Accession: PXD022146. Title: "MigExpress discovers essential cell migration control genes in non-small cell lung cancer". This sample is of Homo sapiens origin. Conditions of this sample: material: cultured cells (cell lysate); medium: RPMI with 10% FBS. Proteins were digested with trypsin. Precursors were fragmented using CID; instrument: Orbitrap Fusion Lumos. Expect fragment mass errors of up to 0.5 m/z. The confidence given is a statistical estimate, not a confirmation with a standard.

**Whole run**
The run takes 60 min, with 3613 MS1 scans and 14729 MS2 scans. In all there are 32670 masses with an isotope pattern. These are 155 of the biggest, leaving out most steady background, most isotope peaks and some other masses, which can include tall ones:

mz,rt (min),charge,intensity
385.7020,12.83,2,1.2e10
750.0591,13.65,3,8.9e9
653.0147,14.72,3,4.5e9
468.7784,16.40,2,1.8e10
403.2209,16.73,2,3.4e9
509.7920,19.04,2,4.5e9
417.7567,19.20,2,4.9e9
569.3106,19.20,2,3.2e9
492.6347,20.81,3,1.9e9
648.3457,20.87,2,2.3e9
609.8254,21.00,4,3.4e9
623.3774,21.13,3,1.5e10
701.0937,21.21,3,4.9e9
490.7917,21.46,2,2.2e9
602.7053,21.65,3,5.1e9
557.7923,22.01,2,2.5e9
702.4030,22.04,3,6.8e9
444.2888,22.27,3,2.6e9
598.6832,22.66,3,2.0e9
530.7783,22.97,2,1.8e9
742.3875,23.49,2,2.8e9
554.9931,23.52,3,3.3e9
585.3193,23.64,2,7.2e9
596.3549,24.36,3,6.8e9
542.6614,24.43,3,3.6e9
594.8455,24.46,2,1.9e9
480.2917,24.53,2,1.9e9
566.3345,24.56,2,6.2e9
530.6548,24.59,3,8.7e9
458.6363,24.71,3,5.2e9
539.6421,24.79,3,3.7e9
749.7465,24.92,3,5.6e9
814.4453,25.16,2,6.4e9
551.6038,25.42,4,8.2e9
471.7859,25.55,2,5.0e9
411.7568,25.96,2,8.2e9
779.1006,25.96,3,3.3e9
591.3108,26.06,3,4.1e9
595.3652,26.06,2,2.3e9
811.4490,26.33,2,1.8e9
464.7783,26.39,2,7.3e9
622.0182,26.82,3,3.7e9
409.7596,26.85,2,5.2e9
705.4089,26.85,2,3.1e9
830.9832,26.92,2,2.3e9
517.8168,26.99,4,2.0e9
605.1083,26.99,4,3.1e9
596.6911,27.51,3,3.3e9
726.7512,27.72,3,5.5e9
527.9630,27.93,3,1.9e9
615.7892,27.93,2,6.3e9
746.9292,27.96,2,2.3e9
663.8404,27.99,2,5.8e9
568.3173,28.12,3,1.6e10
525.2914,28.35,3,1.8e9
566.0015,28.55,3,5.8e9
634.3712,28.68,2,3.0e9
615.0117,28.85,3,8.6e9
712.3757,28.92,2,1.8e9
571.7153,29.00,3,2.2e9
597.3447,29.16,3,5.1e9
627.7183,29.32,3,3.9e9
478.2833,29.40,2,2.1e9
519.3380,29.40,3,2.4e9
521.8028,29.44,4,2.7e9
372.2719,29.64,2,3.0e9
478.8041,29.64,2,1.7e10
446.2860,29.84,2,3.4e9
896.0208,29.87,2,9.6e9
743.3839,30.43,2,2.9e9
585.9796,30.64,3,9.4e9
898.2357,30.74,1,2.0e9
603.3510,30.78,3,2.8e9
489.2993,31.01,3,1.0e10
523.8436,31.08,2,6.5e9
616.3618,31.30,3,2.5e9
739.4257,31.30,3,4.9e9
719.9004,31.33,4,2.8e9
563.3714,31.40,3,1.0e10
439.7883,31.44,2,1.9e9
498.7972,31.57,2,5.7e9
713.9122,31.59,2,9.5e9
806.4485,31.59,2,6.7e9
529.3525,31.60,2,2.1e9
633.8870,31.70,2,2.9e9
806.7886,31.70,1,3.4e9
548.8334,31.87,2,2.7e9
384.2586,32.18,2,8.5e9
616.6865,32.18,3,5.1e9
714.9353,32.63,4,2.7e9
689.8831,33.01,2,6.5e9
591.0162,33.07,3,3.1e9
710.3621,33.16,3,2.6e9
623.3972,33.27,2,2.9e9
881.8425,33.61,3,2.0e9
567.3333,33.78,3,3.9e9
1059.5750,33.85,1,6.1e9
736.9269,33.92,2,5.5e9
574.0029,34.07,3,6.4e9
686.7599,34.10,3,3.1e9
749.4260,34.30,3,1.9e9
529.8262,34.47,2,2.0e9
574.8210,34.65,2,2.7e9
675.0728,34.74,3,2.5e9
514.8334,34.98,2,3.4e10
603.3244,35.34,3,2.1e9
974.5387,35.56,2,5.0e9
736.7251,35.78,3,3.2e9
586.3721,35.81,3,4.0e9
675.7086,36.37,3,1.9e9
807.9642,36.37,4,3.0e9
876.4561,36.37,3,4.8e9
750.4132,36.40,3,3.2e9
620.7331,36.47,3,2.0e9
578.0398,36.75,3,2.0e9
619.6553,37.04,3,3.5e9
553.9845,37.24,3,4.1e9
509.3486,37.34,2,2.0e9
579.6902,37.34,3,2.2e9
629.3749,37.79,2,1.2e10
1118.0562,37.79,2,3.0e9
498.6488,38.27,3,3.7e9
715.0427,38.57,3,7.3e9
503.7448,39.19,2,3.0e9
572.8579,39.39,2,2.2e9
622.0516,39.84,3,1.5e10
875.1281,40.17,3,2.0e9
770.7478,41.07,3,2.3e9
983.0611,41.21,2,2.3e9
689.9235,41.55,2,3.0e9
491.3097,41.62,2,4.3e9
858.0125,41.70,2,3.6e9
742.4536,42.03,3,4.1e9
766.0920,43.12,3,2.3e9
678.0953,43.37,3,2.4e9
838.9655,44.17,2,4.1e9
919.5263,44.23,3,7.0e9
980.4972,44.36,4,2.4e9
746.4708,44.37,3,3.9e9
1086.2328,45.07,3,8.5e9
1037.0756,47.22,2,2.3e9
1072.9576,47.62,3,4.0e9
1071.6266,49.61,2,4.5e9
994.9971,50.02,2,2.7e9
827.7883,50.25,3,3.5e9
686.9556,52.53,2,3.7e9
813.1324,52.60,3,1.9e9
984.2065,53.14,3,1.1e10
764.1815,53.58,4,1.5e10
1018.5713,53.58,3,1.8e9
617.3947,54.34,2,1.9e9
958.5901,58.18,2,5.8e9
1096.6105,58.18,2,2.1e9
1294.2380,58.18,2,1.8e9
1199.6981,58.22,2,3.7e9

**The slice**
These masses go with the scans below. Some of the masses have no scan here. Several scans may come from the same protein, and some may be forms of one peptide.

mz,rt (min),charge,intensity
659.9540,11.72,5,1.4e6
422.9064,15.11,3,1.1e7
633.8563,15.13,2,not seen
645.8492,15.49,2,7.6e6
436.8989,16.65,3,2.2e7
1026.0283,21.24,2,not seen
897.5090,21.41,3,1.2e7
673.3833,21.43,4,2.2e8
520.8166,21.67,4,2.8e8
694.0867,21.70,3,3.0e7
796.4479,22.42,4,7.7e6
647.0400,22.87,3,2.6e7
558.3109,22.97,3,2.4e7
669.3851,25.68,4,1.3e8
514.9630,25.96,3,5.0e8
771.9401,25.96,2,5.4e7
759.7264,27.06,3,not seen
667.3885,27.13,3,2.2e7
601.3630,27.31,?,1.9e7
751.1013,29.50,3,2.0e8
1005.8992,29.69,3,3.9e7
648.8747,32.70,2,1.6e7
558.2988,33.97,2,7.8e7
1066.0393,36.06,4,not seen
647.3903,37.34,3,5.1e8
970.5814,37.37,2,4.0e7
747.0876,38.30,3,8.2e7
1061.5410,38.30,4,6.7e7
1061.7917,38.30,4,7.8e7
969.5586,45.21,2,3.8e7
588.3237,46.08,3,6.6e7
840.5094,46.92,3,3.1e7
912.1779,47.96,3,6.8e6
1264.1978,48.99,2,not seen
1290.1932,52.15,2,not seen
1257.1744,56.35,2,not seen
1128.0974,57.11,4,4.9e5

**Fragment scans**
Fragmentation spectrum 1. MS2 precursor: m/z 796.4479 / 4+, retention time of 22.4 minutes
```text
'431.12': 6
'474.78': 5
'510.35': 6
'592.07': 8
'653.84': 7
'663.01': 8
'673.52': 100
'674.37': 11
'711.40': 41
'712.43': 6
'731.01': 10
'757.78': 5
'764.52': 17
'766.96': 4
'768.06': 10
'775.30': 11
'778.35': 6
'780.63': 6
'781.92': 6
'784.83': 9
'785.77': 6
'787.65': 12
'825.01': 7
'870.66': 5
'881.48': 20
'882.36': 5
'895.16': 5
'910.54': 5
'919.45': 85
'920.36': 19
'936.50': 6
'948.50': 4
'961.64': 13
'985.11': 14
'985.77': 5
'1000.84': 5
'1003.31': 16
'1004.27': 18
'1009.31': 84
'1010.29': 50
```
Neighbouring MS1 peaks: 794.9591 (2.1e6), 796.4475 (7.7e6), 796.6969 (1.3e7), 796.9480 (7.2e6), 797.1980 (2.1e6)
Assignment: [+229.1629]-AQAYQTGK[+229.1629]DISTN[+0.9840]YYASQK[+229.1629]K[+229.1629]
Confidence: 0.98
From: Endoplasmin (HSP90B1, P14625)
Explained peaks: 474.78 -> y4++, 510.35 -> y5++, 592.07 -> y6++, 653.84 -> b8++, 673.52 -> y7++, 711.40 -> b9++, 731.01 -> y8++, 764.52 -> y14+++, 768.06 -> b10++, 825.01 -> y10++, 881.48 -> y11++, 919.45 -> b13++, 948.50 -> y4, 961.64 -> y19+++

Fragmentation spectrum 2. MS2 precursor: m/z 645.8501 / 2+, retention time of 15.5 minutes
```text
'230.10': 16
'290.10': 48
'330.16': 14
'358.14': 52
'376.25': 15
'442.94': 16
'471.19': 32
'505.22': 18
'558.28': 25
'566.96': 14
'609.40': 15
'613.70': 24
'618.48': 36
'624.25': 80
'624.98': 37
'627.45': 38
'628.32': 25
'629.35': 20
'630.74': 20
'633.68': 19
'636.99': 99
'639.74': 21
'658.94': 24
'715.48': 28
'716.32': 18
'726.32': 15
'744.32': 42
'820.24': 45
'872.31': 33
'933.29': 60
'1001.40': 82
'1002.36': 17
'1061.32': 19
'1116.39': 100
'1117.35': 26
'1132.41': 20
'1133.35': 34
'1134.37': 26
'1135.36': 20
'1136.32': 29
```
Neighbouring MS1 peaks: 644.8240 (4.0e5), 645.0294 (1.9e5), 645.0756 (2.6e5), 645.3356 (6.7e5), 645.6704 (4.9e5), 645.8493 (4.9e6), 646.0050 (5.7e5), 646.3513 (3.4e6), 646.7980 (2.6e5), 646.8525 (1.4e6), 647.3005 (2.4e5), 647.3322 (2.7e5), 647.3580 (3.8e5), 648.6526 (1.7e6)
Assignment: [+229.1629]-QLSSVQEDR
Confidence: 0.99
From: Condensin-2 complex subunit H2 (NCAPH2, Q6IBW4)
Explained peaks: 290.10 -> y2, 330.16 -> a1, 358.14 -> b1, 471.19 -> b2, 558.28 -> b3, 636.99 -> precursor-H2O++, 726.32 -> b5-H2O, 744.32 -> b5, 820.24 -> y7, 872.31 -> b6, 933.29 -> y8, 1001.40 -> b7, 1002.36 -> b7 iso1, 1116.39 -> b8, 1117.35 -> b8 iso1

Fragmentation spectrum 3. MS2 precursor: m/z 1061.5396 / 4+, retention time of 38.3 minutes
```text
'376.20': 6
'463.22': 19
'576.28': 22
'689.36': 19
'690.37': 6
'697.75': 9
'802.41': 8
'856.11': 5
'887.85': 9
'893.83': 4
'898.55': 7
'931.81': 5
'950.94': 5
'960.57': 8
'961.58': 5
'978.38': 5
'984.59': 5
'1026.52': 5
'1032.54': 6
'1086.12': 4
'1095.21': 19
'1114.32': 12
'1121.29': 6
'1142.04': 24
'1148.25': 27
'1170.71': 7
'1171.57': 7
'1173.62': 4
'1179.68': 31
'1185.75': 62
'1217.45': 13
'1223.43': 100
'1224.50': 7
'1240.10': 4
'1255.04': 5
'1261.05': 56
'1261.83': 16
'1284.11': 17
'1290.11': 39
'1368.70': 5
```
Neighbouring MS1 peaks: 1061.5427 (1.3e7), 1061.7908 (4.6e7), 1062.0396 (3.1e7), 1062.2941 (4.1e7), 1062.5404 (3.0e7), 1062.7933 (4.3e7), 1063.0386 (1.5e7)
Assignment: [+229.1629]-K[+229.1629]EC[+57.0215]ENC[+57.0215]DC[+57.0215]LQGFQLTHSLGGGTGSGMGTLLISK[+229.1629]
Confidence: 0.99
From: Tubulin beta-3 chain (TUBB3, Q13509)
Explained peaks: 376.20 -> y1, 463.22 -> y2, 576.28 -> y3, 689.36 -> y4, 690.37 -> y4 iso1, 697.75 -> b7++ or y12++, 802.41 -> y5, 898.55 -> b10++, 960.57 -> y7, 961.58 -> y7 iso1, 1095.21 -> b26+++, 1114.32 -> b27+++ or y21-NH3++, 1142.04 -> b28-H2O+++ or b28-NH3+++, 1185.75 -> b29+++, 1223.43 -> b30+++, 1240.10 -> b16++, 1261.05 -> b31+++, 1290.11 -> b32+++, 1368.70 -> b19++

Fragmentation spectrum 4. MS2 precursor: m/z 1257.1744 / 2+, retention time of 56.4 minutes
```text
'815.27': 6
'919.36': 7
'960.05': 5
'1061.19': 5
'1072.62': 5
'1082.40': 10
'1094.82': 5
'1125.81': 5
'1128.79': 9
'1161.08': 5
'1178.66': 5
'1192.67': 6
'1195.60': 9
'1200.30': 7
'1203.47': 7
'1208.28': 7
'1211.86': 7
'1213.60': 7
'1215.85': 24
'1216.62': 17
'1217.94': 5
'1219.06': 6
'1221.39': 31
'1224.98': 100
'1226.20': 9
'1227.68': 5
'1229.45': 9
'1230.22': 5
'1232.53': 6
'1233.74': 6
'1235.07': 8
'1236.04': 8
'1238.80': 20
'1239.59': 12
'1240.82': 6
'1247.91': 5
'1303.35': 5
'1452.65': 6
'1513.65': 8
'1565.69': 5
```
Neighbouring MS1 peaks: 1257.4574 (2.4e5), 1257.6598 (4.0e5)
Assignment: [+229.1629]-NM[+31.9898]AEQIIQEIYSQIQSK[+229.1629]
Confidence: 0.35
From: Transketolase (TKT, P29401), if the peptide is right
Explained peaks: 815.27 -> y5-NH3, 919.36 -> y6, 1082.40 -> y7, 1178.66 -> y8-NH3, 1195.60 -> y8, 1452.65 -> y10, 1565.69 -> y11

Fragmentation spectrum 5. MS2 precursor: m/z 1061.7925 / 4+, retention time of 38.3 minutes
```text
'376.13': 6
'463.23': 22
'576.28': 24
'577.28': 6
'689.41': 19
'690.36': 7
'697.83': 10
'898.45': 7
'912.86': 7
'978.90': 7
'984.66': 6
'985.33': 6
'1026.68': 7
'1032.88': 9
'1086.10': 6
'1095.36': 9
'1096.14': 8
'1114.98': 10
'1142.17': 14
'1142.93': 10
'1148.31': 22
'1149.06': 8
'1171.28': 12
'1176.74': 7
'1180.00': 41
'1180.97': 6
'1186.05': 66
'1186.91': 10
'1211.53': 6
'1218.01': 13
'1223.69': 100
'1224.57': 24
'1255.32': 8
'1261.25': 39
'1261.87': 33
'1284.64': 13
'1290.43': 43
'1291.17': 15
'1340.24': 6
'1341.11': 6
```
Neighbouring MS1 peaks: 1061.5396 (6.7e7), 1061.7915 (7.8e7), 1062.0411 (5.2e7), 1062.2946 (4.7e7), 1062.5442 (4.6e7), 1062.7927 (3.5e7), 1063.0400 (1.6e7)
Assignment: [+229.1629]-K[+229.1629]EC[+57.0215]ENC[+57.0215]DC[+57.0215]LQGFQLTHSLGGGTGSGMGTLLISK[+229.1629] as its M+1 isotope
Confidence: 0.90
From: Tubulin beta-3 chain (TUBB3, Q13509)
Explained peaks: 376.13 -> y1, 463.23 -> y2, 576.28 -> y3, 577.28 -> y3 iso1, 689.41 -> y4, 690.36 -> y4 iso1, 697.83 -> b7++ or y12++, 898.45 -> b10++, 1095.36 -> b26+++, 1176.74 -> y31+++, 1261.25 -> b31+++, 1340.24 -> b18++

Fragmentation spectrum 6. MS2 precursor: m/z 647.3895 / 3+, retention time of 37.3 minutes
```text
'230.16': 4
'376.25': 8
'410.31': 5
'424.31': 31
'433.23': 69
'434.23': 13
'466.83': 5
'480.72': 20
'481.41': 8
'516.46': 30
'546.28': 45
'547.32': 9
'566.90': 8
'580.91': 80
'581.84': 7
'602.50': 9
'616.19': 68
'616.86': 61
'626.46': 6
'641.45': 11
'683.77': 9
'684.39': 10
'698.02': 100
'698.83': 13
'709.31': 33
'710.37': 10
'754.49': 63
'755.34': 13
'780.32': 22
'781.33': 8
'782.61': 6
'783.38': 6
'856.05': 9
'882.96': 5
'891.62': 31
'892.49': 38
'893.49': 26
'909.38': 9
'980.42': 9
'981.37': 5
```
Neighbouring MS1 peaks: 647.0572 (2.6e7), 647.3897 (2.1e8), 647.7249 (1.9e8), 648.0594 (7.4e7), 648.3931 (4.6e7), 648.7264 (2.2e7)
Assignment: [+229.1629]-MK[+229.1629]EIAEAYLGK[+229.1629]
Confidence: 0.99
From: Heat shock cognate 71 kDa protein (HSPA8, P11142)
Explained peaks: 376.25 -> y1, 424.31 -> b3++, 433.23 -> y2, 434.23 -> y2 iso1, 480.72 -> b4++, 516.46 -> b5++, 546.28 -> y3, 580.91 -> b6++, 616.19 -> b7++, 641.45 -> precursor-H2O+++, 698.02 -> b8++, 709.31 -> y4, 710.37 -> y4 iso1, 754.49 -> b9++, 780.32 -> y5, 781.33 -> y5 iso1, 783.38 -> b10++, 909.38 -> y6, 980.42 -> y7, 981.37 -> y7 iso1

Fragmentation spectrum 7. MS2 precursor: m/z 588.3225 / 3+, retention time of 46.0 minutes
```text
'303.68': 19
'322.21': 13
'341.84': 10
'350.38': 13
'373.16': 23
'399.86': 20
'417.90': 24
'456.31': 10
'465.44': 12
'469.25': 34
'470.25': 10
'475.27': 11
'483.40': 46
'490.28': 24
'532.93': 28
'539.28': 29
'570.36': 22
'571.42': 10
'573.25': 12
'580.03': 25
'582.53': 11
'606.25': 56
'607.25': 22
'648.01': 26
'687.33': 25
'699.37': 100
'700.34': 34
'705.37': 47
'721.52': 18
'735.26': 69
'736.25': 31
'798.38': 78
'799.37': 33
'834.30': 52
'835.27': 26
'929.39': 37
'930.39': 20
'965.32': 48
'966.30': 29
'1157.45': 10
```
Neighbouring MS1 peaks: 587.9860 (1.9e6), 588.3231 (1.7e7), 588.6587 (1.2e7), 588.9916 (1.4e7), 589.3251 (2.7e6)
Assignment: [+229.1629]-LLNEVMVEHFFR
Confidence: 0.99
From: E3 ubiquitin-protein transferase RMND5A (RMND5A, Q9H871)
Explained peaks: 303.68 -> y4++, 322.21 -> y2, 399.86 -> b5++, 417.90 -> y6++, 456.31 -> b2 or b6-H2O++, 465.44 -> b6++, 469.25 -> y3, 470.25 -> y3 iso1, 483.40 -> y7++, 532.93 -> y8++, 570.36 -> b3 or b8-H2O++, 582.53 -> precursor-H2O+++, 606.25 -> y4, 607.25 -> y4 iso1, 648.01 -> b9++, 699.37 -> b4, 700.34 -> b4 iso1, 721.52 -> b10++, 735.26 -> y5, 736.25 -> y5 iso1, 798.38 -> b5, 799.37 -> b5 iso1, 834.30 -> y6, 835.27 -> y6 iso1, 929.39 -> b6, 930.39 -> b6 iso1, 965.32 -> y7, 966.30 -> y7 iso1, 1157.45 -> b8

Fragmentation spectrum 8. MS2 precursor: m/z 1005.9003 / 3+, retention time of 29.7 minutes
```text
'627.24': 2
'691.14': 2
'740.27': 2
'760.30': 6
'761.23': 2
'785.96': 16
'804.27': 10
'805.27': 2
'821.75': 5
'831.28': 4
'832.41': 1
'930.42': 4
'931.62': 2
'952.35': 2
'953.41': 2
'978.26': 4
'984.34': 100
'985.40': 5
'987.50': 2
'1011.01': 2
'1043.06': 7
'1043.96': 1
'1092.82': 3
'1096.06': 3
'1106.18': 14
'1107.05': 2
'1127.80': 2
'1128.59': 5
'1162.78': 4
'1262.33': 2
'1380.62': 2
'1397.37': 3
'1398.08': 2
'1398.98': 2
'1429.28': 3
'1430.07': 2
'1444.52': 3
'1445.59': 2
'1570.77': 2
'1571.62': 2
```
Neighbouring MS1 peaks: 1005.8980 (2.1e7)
Assignment: [+229.1629]-DM[+15.9949]AQLPETEIAPAK[+229.1629]DVAPSTVK[+229.1629] as its M+1 isotope
Confidence: 0.90
From: Microtubule-associated protein 4 (MAP4, P27816)
Explained peaks: 691.14 -> b4, 760.30 -> y5, 761.23 -> y5 iso1, 785.96 -> y11++, 804.27 -> b5, 805.27 -> b5 iso1, 831.28 -> y6, 832.41 -> y6 iso1, 930.42 -> y7, 931.62 -> y7 iso1, 984.34 -> y15-H2O++ or y15-NH3++, 1043.06 -> b15++, 1106.18 -> y17++, 1162.78 -> y18++, 1444.52 -> b11, 1445.59 -> b11 iso1, 1570.77 -> y11, 1571.62 -> y11 iso1

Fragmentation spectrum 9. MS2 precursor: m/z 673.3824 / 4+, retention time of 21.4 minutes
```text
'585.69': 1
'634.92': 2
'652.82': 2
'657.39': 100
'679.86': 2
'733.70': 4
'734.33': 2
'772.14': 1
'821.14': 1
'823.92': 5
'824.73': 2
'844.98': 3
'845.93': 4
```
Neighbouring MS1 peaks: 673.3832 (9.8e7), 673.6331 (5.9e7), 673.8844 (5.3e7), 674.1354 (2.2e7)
Assignment: [+229.1629]-M[+15.9949]DLAPSK[+229.1629]DMGPPK[+229.1629]ENK[+229.1629]
Confidence: 0.75
Alternatives: [+229.1629]-MDLAPSK[+229.1629]DM[+15.9949]GPPK[+229.1629]ENK[+229.1629] (prob. 0.15)
Positional isomers that this scan does not fully resolve.
From: Microtubule-associated protein 4 (MAP4, P27816)
Explained peaks, assuming the first: no assignments

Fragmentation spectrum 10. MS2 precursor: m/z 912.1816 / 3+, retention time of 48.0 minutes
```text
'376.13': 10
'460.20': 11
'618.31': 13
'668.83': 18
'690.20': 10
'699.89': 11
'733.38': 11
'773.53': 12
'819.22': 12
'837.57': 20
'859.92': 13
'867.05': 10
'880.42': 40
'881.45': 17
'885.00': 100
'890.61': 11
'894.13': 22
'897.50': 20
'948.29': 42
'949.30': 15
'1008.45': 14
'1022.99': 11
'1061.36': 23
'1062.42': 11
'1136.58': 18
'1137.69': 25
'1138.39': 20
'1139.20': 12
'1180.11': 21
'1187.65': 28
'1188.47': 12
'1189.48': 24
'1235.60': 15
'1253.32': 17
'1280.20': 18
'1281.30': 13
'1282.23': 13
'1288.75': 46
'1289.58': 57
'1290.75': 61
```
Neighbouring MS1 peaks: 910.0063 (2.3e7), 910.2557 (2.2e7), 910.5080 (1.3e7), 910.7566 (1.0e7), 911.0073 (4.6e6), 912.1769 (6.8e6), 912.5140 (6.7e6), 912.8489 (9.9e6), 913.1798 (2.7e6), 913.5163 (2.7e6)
Assignment: [+229.1629]-MVTEEEIQFYVQQFK[+229.1629]K[+229.1629]
Confidence: 0.99
From: Bifunctional epoxide hydrolase 2 (EPHX2, P34913)
Explained peaks: 376.13 -> y1, 460.20 -> b2, 618.31 -> y6++, 668.83 -> b9++, 690.20 -> b4, 699.89 -> y7++, 733.38 -> y2, 773.53 -> y8++, 819.22 -> b5, 837.57 -> y9++, 880.42 -> y3, 881.45 -> y3 iso1, 894.13 -> y10++, 948.29 -> b6, 949.30 -> b6 iso1, 1008.45 -> y4, 1022.99 -> y12++, 1061.36 -> b7, 1062.42 -> b7 iso1, 1136.58 -> y5, 1138.39 -> y14++, 1180.11 -> b15++, 1187.65 -> y15++, 1189.48 -> b8, 1235.60 -> y6

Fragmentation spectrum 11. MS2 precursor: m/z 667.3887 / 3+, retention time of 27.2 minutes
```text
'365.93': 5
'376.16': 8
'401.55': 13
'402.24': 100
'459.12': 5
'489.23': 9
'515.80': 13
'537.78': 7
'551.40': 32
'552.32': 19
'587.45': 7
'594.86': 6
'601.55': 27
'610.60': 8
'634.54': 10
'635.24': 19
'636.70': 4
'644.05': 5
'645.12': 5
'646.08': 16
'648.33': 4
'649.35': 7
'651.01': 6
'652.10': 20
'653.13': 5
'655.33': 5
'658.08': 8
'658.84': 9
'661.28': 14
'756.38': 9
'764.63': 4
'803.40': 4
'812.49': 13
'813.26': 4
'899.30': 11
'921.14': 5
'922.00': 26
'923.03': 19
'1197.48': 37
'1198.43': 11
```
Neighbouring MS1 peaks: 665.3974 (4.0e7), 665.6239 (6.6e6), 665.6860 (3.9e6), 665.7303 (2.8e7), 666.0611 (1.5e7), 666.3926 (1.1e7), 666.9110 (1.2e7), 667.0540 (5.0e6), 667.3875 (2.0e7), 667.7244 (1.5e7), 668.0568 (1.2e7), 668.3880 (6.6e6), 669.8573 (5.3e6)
Assignment: [+229.1629]-TK[+229.1629]N[+0.9840]NLASC[+57.0215]YLK[+229.1629]
Confidence: 0.90
Alternatives: [+229.1629]-TK[+229.1629]NN[+0.9840]LASC[+57.0215]YLK[+229.1629] (prob. 0.10)
Positional isomers that this scan does not fully resolve.
From: Kinesin light chain 4 (KLC4, Q9NSK0) (or a close relative)
Explained peaks, assuming the first: 376.16 -> y1, 402.24 -> b3++, 459.12 -> b4++, 489.23 -> y2, 515.80 -> b5++, 551.40 -> b6++, 594.86 -> b7++, 635.24 -> y3-NH3, 661.28 -> precursor-H2O+++, 756.38 -> b9++, 803.40 -> b3, 812.49 -> y4 or b10++, 899.30 -> y5, 1197.48 -> y8, 1198.43 -> y8 iso1

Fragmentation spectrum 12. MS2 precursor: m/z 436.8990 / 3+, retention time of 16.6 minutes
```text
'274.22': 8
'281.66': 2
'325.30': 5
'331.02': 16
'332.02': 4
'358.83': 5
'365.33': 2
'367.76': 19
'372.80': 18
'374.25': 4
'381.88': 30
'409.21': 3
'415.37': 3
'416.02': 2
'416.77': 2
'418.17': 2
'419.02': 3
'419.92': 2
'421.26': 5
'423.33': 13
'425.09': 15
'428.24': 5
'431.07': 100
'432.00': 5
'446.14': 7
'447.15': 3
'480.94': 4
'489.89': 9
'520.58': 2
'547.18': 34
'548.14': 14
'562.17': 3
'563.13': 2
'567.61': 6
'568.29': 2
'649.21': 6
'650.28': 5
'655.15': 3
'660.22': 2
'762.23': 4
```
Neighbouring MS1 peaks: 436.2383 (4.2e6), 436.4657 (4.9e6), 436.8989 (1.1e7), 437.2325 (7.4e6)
Assignment: [+229.1629]-MEAVGC[+57.0215]TRR
Confidence: 0.60
From: Obscurin (OBSCN, Q5VST9), if the peptide is right
Explained peaks: 331.02 -> y2, 431.07 -> precursor-H2O+++, 489.89 -> b7++ or b2, 567.61 -> b8++, 649.21 -> y5, 660.22 -> b4

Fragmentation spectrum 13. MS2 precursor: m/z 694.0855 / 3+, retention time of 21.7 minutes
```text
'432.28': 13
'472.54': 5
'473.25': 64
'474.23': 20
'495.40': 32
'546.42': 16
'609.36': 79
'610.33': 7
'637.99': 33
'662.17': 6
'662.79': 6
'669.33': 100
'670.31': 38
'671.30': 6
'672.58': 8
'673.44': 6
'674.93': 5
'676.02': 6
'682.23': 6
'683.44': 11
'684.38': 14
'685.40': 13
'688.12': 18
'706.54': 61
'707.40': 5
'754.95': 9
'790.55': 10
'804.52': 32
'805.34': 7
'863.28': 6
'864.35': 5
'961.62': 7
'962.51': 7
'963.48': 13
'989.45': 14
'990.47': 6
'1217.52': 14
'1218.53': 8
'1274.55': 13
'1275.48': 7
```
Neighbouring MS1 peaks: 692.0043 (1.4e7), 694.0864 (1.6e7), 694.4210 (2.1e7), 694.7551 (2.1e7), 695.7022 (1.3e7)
Assignment: [+229.1629]-K[+229.1629]ISSDLDGHPVPK[+229.1629]
Confidence: 0.99
From: Transketolase (TKT, P29401)
Explained peaks: 432.28 -> y6++, 473.25 -> y2, 474.23 -> y2 iso1, 495.40 -> b5++, 546.42 -> y8++, 609.36 -> b7++, 637.99 -> b8++, 669.33 -> y4, 670.31 -> y4 iso1, 672.58 -> a2, 683.44 -> b2-NH3, 688.12 -> precursor-H2O+++, 706.54 -> b9++, 754.95 -> b10++, 804.52 -> b11++, 863.28 -> y6, 989.45 -> b5, 990.47 -> b5 iso1, 1217.52 -> b7, 1218.53 -> b7 iso1, 1274.55 -> b8, 1275.48 -> b8 iso1

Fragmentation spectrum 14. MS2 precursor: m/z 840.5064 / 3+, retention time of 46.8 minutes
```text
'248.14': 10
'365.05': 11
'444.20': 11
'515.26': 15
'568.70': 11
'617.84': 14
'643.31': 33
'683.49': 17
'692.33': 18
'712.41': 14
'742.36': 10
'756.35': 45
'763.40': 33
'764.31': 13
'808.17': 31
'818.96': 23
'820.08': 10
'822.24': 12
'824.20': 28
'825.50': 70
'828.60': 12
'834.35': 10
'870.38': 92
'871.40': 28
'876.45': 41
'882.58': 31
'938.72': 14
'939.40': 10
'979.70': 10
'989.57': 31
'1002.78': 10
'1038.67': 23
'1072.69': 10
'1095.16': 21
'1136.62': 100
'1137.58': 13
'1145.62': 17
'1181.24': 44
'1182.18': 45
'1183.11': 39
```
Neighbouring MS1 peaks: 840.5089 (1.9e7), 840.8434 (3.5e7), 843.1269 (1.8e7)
Assignment: none found

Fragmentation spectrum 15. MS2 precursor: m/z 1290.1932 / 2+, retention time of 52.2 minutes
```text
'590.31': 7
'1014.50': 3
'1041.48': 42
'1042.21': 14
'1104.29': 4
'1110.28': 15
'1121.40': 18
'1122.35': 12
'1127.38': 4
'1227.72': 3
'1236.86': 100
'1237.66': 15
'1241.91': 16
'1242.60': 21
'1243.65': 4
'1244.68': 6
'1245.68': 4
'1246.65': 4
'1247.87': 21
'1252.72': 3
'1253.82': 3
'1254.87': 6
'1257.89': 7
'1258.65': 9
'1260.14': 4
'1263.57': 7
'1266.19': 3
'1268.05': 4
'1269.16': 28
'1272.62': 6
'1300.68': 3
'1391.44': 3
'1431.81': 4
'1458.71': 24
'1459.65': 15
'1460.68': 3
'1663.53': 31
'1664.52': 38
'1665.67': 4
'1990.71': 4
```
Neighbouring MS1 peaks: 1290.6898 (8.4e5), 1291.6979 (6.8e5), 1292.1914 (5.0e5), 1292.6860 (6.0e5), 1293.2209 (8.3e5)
Assignment: [+229.1629]-IW[+15.9949]C[+57.0215]FGPDGTGPNILTDITK[+229.1629]
Confidence: 0.35
From: Elongation factor 2 (EEF2, P13639), if the peptide is right
Explained peaks: 590.31 -> y3, 1014.50 -> y7-H2O, 1110.28 -> y18-H2O++, 1121.40 -> b7, 1122.35 -> b7 iso1, 1300.68 -> y10, 1458.71 -> y12, 1459.65 -> y12 iso1

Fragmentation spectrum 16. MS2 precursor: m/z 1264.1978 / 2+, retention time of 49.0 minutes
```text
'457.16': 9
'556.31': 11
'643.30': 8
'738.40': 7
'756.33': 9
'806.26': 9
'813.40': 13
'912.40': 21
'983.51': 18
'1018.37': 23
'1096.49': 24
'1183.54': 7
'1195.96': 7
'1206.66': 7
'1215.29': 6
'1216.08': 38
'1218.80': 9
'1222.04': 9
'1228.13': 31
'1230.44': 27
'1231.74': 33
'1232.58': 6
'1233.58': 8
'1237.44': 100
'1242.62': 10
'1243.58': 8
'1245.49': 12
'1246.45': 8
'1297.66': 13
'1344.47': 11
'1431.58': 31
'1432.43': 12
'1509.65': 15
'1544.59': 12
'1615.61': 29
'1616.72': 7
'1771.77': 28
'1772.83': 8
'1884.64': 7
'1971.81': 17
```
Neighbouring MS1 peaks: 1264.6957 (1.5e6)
Assignment: [+229.1629]-NLVSLGVAISNPDLVTC[+57.0215]LEQR
Confidence: 0.99
From: Zinc finger protein 141 (ZNF141, Q15928)
Explained peaks: 457.16 -> b2, 556.31 -> b3, 643.30 -> b4, 738.40 -> b5-H2O, 756.33 -> b5, 806.26 -> y6, 813.40 -> b6, 912.40 -> b7, 983.51 -> b8, 1018.37 -> y8, 1096.49 -> b9, 1183.54 -> b10, 1230.44 -> y10, 1297.66 -> b11, 1344.47 -> y11, 1431.58 -> y12, 1432.43 -> y12 iso1, 1509.65 -> b13, 1544.59 -> y13, 1615.61 -> y14, 1616.72 -> y14 iso1, 1771.77 -> y16, 1772.83 -> y16 iso1, 1884.64 -> y17, 1971.81 -> y18

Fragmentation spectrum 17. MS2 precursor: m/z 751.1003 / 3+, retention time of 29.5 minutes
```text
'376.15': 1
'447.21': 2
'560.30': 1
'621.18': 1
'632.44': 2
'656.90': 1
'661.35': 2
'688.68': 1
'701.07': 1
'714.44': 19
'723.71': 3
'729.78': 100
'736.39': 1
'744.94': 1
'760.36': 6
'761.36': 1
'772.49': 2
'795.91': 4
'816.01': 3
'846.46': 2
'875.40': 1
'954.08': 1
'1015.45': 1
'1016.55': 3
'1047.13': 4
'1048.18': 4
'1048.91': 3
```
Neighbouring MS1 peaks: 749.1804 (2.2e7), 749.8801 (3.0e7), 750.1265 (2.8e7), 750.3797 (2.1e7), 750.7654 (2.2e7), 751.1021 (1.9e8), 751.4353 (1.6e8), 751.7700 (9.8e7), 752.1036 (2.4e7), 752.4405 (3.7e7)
Assignment: [+229.1629]-DM[+15.9949]ESPTK[+229.1629]LDVTLAK[+229.1629]
Confidence: 0.90
From: Microtubule-associated protein 4 (MAP4, P27816)
Explained peaks: 447.21 -> y2, 661.35 -> y4, 723.71 -> y9++, 760.36 -> y5, 761.36 -> y5 iso1, 795.91 -> b10++, 816.01 -> y11++

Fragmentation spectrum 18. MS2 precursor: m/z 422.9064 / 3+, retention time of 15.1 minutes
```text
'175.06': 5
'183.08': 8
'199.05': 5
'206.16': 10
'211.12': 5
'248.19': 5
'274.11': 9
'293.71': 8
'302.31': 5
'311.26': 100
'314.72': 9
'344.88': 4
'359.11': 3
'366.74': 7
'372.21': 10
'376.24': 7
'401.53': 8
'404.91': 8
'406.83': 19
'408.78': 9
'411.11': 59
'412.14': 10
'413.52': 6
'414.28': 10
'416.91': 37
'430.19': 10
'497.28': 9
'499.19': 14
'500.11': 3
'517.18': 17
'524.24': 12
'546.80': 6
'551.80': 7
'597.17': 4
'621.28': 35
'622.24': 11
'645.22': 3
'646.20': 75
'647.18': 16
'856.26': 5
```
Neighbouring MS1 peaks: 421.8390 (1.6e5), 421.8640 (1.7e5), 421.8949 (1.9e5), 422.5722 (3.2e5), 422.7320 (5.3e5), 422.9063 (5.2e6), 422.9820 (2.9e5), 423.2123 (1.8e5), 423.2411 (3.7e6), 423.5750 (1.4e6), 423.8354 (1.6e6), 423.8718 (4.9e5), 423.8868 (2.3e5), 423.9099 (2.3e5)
Assignment: [+229.1629]-EASEPIHVR
Confidence: 0.99
From: Exonuclease 1 (EXO1, Q9UQ84)
Explained peaks: 175.06 -> y1, 206.16 -> y3++, 274.11 -> y2, 311.26 -> y5++, 314.72 -> b4-H2O++, 359.11 -> b1, 366.74 -> y6-H2O++, 372.21 -> b5++, 411.11 -> y3, 416.91 -> precursor-H2O+++, 430.19 -> b2, 497.28 -> b7++, 499.19 -> b3-H2O, 500.11 -> b3-H2O iso1, 517.18 -> b3, 524.24 -> y4, 546.80 -> b8++, 621.28 -> y5, 622.24 -> y5 iso1, 646.20 -> b4, 647.18 -> b4 iso1, 856.26 -> b6

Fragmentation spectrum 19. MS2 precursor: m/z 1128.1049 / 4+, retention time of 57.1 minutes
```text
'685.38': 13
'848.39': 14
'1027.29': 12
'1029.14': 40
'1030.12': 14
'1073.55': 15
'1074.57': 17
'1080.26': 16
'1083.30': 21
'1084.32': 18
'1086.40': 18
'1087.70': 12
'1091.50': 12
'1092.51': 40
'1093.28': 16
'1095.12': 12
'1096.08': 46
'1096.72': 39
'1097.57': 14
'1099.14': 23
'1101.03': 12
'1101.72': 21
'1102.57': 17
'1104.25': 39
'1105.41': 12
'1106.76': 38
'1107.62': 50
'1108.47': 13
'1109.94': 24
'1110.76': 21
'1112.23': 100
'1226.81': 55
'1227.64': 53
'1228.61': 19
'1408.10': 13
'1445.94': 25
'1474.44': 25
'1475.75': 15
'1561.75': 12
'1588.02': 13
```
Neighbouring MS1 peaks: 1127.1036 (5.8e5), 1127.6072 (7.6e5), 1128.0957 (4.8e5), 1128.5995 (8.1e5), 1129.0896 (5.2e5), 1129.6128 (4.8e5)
Assignment: [+229.1629]-TQILYSTDIALITMM[+15.9949]LELRPGSVVC[+57.0215]ESGTGSGSVSHAIIR as its M+1 isotope
Confidence: 0.30
Alternatives: [+229.1629]-TQILYSTDIALITM[+15.9949]MLELRPGSVVC[+57.0215]ESGTGSGSVSHAIIR as its M+1 isotope (prob. 0.25)
Positional isomers that this scan does not fully resolve.
From: tRNA (adenine(58)-N(1))-methyltransferase catalytic subunit TRMT61A (TRMT61A, Q96FX7), if the peptide is right
Explained peaks, assuming the first: 685.38 -> b4, 848.39 -> b5, 1029.14 -> y21++, 1106.76 -> y22++, 1226.81 -> b19++, 1408.10 -> b38+++, 1474.44 -> y28++, 1561.75 -> b12

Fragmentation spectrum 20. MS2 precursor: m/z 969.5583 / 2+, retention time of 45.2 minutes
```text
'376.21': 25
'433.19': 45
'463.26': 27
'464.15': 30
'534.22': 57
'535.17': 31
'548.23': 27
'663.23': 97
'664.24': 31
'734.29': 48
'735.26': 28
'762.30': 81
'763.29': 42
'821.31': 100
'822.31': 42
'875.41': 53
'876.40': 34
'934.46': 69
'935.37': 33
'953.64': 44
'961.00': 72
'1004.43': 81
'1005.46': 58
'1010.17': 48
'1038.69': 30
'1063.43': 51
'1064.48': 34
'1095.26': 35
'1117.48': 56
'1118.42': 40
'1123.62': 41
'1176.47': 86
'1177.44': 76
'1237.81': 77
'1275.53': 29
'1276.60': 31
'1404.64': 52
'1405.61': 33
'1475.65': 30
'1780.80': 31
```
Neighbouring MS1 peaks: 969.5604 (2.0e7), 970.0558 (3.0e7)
Assignment: [+229.1629]-SFAQVLELSAEASK[+229.1629]
Confidence: 0.99
From: HAUS augmin-like complex subunit 8 (HAUS8, Q9BT25)
Explained peaks: 376.21 -> y1, 463.26 -> y2, 464.15 -> b2, 534.22 -> y3, 663.23 -> y4 or b4, 734.29 -> y5, 735.26 -> y5 iso1, 762.30 -> b5, 763.29 -> b5 iso1, 821.31 -> y6, 822.31 -> y6 iso1, 875.41 -> b6, 876.40 -> b6 iso1, 934.46 -> y7, 935.37 -> y7 iso1, 1004.43 -> b7, 1005.46 -> b7 iso1, 1063.43 -> y8, 1064.48 -> y8 iso1, 1117.48 -> b8, 1118.42 -> b8 iso1, 1176.47 -> y9, 1177.44 -> y9 iso1, 1275.53 -> y10 or b10, 1404.64 -> b11, 1405.61 -> b11 iso1, 1475.65 -> b12

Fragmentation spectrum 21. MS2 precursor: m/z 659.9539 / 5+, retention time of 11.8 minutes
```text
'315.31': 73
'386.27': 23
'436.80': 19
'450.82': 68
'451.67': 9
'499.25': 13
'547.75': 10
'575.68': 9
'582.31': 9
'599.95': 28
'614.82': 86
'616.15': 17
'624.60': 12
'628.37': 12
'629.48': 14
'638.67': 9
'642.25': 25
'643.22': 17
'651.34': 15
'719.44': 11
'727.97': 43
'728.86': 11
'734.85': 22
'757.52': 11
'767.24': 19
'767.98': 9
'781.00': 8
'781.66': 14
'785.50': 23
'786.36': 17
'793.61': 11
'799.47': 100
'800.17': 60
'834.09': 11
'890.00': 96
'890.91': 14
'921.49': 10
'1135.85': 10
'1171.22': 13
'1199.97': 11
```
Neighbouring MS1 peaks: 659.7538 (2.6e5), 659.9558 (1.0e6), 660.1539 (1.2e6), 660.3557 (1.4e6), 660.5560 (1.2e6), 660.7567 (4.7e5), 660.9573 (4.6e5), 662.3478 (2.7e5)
Assignment: [+229.1629]-QRQEEPPPGPQRPDQSAAAAGPGDPK[+229.1629]R
Confidence: 0.99
From: Telomerase RNA component interacting RNase (TRIR, Q9BQ61)
Explained peaks: 315.31 -> y3++, 386.27 -> b4++, 450.82 -> b5++, 499.25 -> b6++, 547.75 -> b7++, 614.82 -> b14+++, 629.48 -> y3, 642.25 -> b3, 727.97 -> y13++, 734.85 -> y20+++, 757.52 -> b19+++, 767.24 -> y21+++, 785.50 -> y14++, 799.47 -> y22+++, 800.17 -> b21+++, 834.09 -> y15++, 890.00 -> b24+++, 921.49 -> b14++, 1135.85 -> b19++, 1171.22 -> b20++, 1199.97 -> b21++

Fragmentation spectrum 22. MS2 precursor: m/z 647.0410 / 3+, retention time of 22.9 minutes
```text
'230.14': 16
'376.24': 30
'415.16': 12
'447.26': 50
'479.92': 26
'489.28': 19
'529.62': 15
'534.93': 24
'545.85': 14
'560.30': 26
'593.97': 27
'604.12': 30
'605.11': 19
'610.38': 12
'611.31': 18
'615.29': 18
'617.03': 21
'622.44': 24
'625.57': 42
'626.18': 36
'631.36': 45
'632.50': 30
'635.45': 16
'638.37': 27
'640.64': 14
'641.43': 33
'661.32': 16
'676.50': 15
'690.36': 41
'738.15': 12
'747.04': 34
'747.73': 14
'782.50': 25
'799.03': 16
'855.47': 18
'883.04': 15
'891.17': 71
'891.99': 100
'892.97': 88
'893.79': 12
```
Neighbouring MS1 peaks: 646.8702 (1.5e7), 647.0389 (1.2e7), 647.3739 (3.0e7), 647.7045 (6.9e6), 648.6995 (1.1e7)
Assignment: [+229.1629]-LK[+229.1629]EEC[+57.0215]C[+57.0215]TLAK[+229.1629]
Confidence: 0.99
From: Serologically defined colon cancer antigen 8 (SDCCAG8, Q86SQ7)
Explained peaks: 376.24 -> y1, 415.16 -> b3++, 447.26 -> y2, 479.92 -> b4++, 560.30 -> y3, 661.32 -> y4, 690.36 -> b7++, 747.04 -> b8++, 782.50 -> b9++, 799.03 -> y9++

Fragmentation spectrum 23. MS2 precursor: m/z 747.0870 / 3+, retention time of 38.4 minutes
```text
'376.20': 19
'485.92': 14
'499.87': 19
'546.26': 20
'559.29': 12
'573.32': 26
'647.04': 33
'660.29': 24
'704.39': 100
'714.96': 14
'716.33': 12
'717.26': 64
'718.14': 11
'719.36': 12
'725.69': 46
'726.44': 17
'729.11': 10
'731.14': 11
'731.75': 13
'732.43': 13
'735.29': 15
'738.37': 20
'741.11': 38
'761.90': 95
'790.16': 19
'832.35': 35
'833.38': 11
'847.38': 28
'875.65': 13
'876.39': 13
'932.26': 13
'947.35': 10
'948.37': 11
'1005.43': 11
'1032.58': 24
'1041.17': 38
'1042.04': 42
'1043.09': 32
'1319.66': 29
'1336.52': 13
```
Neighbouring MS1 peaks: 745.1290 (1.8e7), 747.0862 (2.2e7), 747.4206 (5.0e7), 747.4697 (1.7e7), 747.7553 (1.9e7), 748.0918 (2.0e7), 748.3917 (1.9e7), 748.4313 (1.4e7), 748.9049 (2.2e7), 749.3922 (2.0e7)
Assignment: [+229.1629]-TK[+229.1629]YFFFDDGNGLK[+229.1629]
Confidence: 0.99
From: Signal peptidase complex subunit 3 (SPCS3, P61009)
Explained peaks: 376.20 -> y1, 499.87 -> b4++, 546.26 -> y3, 573.32 -> b5++, 647.04 -> b6++, 660.29 -> y4, 704.39 -> b7++, 717.26 -> y5, 718.14 -> y5 iso1, 741.11 -> precursor-H2O+++, 761.90 -> b8++, 790.16 -> b9++, 832.35 -> y6, 847.38 -> b10++, 876.39 -> b11++, 932.26 -> b12++, 947.35 -> y7

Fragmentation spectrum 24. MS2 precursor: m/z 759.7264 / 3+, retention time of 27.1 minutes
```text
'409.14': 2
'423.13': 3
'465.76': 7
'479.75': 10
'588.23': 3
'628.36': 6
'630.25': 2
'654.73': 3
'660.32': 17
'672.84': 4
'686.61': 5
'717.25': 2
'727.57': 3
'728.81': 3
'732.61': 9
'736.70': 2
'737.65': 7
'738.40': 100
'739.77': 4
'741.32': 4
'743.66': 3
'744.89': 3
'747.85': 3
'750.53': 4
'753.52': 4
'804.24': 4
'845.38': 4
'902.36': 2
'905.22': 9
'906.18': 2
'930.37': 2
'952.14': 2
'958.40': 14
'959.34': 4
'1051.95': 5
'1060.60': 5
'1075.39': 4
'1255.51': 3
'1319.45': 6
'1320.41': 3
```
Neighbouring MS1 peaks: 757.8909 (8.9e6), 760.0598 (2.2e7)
Assignment: [+229.1629]-ARDC[+57.0215]LIPM[+15.9949]GITSENVAER
Confidence: 0.99
From: 3-ketoacyl-CoA thiolase, peroxisomal (ACAA1, P09110)
Explained peaks: 423.13 -> b5++, 479.75 -> b6++, 588.23 -> y5, 660.32 -> y12++, 717.25 -> y6, 804.24 -> y7, 905.22 -> y8, 906.18 -> y8 iso1, 958.40 -> b6, 959.34 -> b6 iso1, 1051.95 -> b17++, 1075.39 -> y10, 1319.45 -> y12, 1320.41 -> y12 iso1

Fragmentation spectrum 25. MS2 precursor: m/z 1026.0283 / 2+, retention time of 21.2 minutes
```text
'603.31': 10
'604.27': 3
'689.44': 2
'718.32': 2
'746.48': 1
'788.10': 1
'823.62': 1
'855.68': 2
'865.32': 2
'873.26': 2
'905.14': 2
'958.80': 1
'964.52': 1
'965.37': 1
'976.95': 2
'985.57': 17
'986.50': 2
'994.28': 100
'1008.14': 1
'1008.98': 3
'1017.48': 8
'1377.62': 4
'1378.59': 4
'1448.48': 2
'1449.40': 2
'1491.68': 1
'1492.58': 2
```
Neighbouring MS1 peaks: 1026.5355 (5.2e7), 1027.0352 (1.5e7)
Assignment: NQVAM[+15.9949]NPTNTVFDAK[+229.1629]R
Confidence: 0.90
From: Heat shock cognate 71 kDa protein (HSPA8, P11142)
Explained peaks: 603.31 -> y3, 604.27 -> y3 iso1, 718.32 -> y4, 855.68 -> y13++, 905.14 -> y14++, 1377.62 -> y10

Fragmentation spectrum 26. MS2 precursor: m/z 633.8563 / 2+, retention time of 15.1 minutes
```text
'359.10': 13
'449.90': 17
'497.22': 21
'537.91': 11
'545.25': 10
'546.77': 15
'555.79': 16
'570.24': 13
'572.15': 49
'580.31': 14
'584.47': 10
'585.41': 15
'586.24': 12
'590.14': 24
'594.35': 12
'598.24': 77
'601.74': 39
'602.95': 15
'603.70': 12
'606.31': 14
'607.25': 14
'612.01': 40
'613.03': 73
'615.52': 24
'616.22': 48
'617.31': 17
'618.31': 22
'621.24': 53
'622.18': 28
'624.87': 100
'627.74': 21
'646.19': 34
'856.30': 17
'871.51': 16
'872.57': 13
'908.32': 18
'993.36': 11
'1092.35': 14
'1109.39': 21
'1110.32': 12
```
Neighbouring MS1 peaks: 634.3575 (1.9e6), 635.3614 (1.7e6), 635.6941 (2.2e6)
The same neutral mass as scan 18, at another charge and at about the same time. Recurring here: that scan's b1, b4, b6 and y5.
Assignment: [+229.1629]-EASEPIHVR
Confidence: 0.98
From: Exonuclease 1 (EXO1, Q9UQ84)
Explained peaks: 359.10 -> b1, 621.24 -> y5, 622.18 -> y5 iso1, 624.87 -> precursor-H2O++, 646.19 -> b4, 856.30 -> b6, 908.32 -> y8, 993.36 -> b7, 1092.35 -> b8

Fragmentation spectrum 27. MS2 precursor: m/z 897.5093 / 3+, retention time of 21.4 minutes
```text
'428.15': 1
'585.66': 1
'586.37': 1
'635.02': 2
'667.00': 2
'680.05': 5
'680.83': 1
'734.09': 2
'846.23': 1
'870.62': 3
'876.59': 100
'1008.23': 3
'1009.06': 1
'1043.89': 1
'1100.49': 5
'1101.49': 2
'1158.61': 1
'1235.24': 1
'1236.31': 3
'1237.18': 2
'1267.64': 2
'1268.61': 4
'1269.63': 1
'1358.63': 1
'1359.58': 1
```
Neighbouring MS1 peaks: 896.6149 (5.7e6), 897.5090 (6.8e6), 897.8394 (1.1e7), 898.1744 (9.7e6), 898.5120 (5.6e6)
Assignment: [+229.1629]-M[+15.9949]DLAPSK[+229.1629]DMGPPK[+229.1629]ENK[+229.1629]
Confidence: 0.90
From: Microtubule-associated protein 4 (MAP4, P27816)
Explained peaks: 680.05 -> y8++, 1008.23 -> y12++, 1100.49 -> y14++

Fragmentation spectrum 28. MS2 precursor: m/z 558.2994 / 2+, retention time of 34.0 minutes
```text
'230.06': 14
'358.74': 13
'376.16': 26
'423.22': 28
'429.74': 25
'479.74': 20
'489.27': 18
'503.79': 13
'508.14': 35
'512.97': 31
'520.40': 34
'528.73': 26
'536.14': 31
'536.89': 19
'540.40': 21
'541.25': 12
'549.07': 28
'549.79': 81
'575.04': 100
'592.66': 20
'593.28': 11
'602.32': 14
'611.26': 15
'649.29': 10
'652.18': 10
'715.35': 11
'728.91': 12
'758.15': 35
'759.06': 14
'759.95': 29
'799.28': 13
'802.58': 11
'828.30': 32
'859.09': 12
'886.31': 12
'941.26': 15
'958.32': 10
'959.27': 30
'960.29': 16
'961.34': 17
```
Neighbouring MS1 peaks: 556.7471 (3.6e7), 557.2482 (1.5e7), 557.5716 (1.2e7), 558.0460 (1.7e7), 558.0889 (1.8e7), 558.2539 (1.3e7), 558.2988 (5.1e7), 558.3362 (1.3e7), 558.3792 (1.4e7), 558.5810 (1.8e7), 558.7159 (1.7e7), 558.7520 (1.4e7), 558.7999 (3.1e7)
Assignment: [+229.1629]-SFFGC[+57.0215]LR
Confidence: 0.99
From: Laminin subunit alpha-3 (LAMA3, Q16787)
Explained peaks: 549.07 -> precursor-H2O++, 593.28 -> b3-H2O, 611.26 -> b3, 652.18 -> y5, 799.28 -> y6, 828.30 -> b5, 941.26 -> b6

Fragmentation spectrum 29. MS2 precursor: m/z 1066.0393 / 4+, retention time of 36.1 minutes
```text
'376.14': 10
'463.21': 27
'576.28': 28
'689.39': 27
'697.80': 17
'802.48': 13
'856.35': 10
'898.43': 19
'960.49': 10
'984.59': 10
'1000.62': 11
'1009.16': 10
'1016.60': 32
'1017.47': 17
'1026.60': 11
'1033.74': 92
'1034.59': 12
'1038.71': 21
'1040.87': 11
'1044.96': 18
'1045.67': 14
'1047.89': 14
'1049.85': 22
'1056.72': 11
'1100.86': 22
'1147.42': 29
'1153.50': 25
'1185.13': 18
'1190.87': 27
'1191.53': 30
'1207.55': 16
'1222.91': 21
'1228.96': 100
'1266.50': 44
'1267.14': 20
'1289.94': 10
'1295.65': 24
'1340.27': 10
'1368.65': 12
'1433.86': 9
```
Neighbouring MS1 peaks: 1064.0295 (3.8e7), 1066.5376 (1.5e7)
Assignment: [+229.1629]-K[+229.1629]EC[+57.0215]ENC[+57.0215]DC[+57.0215]LQGFQLTHSLGGGTGSGM[+15.9949]GTLLISK[+229.1629] as its M+2 isotope
Confidence: 0.90
From: Tubulin beta-3 chain (TUBB3, Q13509)
Explained peaks: 376.14 -> y1, 463.21 -> y2, 576.28 -> y3, 689.39 -> y4, 697.80 -> b7++, 802.48 -> y5, 856.35 -> b17+++, 898.43 -> b10++, 960.49 -> y7, 984.59 -> b22+++, 1000.62 -> b12++, 1153.50 -> b28+++, 1190.87 -> b29+++, 1228.96 -> b30+++, 1266.50 -> b31+++, 1340.27 -> b18++, 1368.65 -> b19++

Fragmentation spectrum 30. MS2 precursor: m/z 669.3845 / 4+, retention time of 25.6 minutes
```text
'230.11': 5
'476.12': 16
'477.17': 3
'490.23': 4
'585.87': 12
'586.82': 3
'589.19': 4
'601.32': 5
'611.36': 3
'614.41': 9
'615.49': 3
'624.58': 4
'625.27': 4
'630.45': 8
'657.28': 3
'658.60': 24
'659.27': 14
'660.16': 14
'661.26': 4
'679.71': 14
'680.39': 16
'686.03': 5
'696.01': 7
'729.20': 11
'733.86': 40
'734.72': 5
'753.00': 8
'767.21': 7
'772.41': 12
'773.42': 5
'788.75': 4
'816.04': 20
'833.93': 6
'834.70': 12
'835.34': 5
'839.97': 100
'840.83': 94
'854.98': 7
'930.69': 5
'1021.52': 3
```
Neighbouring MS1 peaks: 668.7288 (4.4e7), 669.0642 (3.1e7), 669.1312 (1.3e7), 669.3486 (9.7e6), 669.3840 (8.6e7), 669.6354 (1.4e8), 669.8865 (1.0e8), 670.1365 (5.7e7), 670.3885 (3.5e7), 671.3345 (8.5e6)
Assignment: [+229.1629]-MDLAPSK[+229.1629]DMGPPK[+229.1629]ENK[+229.1629]
Confidence: 0.99
From: Microtubule-associated protein 4 (MAP4, P27816)
Explained peaks: 476.12 -> b2, 477.17 -> b2 iso1, 490.23 -> y2, 585.87 -> y6++, 589.19 -> b3, 614.41 -> y7++, 658.60 -> b8++, 660.16 -> b4, 661.26 -> b4 iso1, 679.71 -> y8++, 733.86 -> y14+++, 753.00 -> b10++, 772.41 -> y15+++

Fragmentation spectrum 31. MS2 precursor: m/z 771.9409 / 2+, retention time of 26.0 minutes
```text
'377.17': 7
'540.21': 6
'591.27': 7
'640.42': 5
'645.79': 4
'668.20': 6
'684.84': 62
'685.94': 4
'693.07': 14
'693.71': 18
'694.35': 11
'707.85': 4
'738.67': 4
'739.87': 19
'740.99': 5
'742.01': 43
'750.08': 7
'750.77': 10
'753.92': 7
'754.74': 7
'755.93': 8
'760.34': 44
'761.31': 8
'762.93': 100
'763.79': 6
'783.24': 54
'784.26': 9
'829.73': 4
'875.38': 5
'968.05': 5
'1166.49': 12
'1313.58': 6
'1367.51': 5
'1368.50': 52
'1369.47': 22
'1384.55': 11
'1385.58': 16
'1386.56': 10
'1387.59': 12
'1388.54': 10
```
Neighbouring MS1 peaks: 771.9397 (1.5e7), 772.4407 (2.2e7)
Assignment: [+229.1629]-FYQDLK[+229.1629]DR
Confidence: 0.99
From: Mesencephalic astrocyte-derived neurotrophic factor (MANF, P55145)
Explained peaks: 377.17 -> b1, 540.21 -> b2, 668.20 -> b3, 684.84 -> b7++, 760.34 -> y4, 761.31 -> y4 iso1, 762.93 -> precursor-H2O++, 783.24 -> b4, 784.26 -> b4 iso1, 875.38 -> y5, 1166.49 -> y7, 1368.50 -> b7, 1369.47 -> b7 iso1

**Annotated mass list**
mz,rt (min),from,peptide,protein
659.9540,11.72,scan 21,[+229.1629]-QRQEEPPPGPQRPDQSAAAAGPGDPK[+229.1629]R,TRIR
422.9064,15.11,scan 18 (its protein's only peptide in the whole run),[+229.1629]-EASEPIHVR,EXO1 (rests on one peptide)
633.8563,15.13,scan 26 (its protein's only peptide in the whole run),[+229.1629]-EASEPIHVR,EXO1 (rests on one peptide)
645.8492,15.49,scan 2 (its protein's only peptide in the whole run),[+229.1629]-QLSSVQEDR,NCAPH2 (rests on one peptide)
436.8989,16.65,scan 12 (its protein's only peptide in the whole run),[+229.1629]-MEAVGC[+57.0215]TRR (uncertain),"OBSCN, if the peptide is right (rests on one peptide)"
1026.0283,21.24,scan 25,NQVAM[+15.9949]NPTNTVFDAK[+229.1629]R,HSPA8
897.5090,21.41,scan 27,[+229.1629]-M[+15.9949]DLAPSK[+229.1629]DMGPPK[+229.1629]ENK[+229.1629],MAP4
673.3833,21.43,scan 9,[+229.1629]-M[+15.9949]DLAPSK[+229.1629]DMGPPK[+229.1629]ENK[+229.1629] (site uncertain),MAP4
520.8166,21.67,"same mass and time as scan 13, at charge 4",[+229.1629]-K[+229.1629]ISSDLDGHPVPK[+229.1629],TKT
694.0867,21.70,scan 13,[+229.1629]-K[+229.1629]ISSDLDGHPVPK[+229.1629],TKT
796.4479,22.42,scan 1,[+229.1629]-AQAYQTGK[+229.1629]DISTN[+0.9840]YYASQK[+229.1629]K[+229.1629],HSP90B1
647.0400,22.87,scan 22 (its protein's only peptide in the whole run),[+229.1629]-LK[+229.1629]EEC[+57.0215]C[+57.0215]TLAK[+229.1629],SDCCAG8 (rests on one peptide)
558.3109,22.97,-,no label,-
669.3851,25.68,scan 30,[+229.1629]-MDLAPSK[+229.1629]DMGPPK[+229.1629]ENK[+229.1629],MAP4
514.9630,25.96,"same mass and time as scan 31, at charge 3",[+229.1629]-FYQDLK[+229.1629]DR,MANF
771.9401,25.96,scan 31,[+229.1629]-FYQDLK[+229.1629]DR,MANF
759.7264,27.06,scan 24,[+229.1629]-ARDC[+57.0215]LIPM[+15.9949]GITSENVAER,ACAA1
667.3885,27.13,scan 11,[+229.1629]-TK[+229.1629]N[+0.9840]NLASC[+57.0215]YLK[+229.1629] (site uncertain),KLC4 (or a close relative)
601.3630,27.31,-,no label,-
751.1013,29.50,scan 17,[+229.1629]-DM[+15.9949]ESPTK[+229.1629]LDVTLAK[+229.1629],MAP4
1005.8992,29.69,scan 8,[+229.1629]-DM[+15.9949]AQLPETEIAPAK[+229.1629]DVAPSTVK[+229.1629] as its M+1 isotope,MAP4
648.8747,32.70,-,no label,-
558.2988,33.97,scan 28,[+229.1629]-SFFGC[+57.0215]LR,LAMA3
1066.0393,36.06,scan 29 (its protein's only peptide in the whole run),[+229.1629]-K[+229.1629]EC[+57.0215]ENC[+57.0215]DC[+57.0215]LQGFQLTHSLGGGTGSGM[+15.9949]GTLLISK[+229.1629] as its M+2 isotope,TUBB3 (rests on one peptide)
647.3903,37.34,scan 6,[+229.1629]-MK[+229.1629]EIAEAYLGK[+229.1629],HSPA8
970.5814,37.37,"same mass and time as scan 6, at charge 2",[+229.1629]-MK[+229.1629]EIAEAYLGK[+229.1629],HSPA8
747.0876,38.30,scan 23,[+229.1629]-TK[+229.1629]YFFFDDGNGLK[+229.1629],SPCS3
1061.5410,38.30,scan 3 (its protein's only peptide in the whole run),[+229.1629]-K[+229.1629]EC[+57.0215]ENC[+57.0215]DC[+57.0215]LQGFQLTHSLGGGTGSGMGTLLISK[+229.1629],TUBB3 (rests on one peptide)
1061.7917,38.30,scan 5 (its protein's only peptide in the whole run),[+229.1629]-K[+229.1629]EC[+57.0215]ENC[+57.0215]DC[+57.0215]LQGFQLTHSLGGGTGSGMGTLLISK[+229.1629] as its M+1 isotope,TUBB3 (rests on one peptide)
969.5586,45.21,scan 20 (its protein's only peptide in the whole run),[+229.1629]-SFAQVLELSAEASK[+229.1629],HAUS8 (rests on one peptide)
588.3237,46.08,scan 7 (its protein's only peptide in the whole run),[+229.1629]-LLNEVMVEHFFR,RMND5A (rests on one peptide)
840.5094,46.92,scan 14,no label,-
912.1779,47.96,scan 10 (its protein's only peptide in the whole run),[+229.1629]-MVTEEEIQFYVQQFK[+229.1629]K[+229.1629],EPHX2 (rests on one peptide)
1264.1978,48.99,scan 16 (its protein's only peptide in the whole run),[+229.1629]-NLVSLGVAISNPDLVTC[+57.0215]LEQR,ZNF141 (rests on one peptide)
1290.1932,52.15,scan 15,[+229.1629]-IW[+15.9949]C[+57.0215]FGPDGTGPNILTDITK[+229.1629] (only a guess),"EEF2, if the peptide is right"
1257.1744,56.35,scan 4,[+229.1629]-NM[+31.9898]AEQIIQEIYSQIQSK[+229.1629] (only a guess),"TKT, if the peptide is right"
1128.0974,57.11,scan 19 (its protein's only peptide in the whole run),[+229.1629]-TQILYSTDIALITMM[+15.9949]LELRPGSVVC[+57.0215]ESGTGSGSVSHAIIR as its M+1 isotope (only a guess),"TRMT61A, if the peptide is right (rests on one peptide)"

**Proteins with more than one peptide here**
- Scans 6 and 25: 2 peptides of Heat shock cognate 71 kDa protein (HSPA8, P11142). These scans cover residues 57-72 and 127-137 of its 646 residues.
- Scans 8, 9, 17, 27 and 30: 3 peptides of Microtubule-associated protein 4 (MAP4, P27816). These scans cover residues 277-290, 362-377 and 477-498 of its 1152 residues.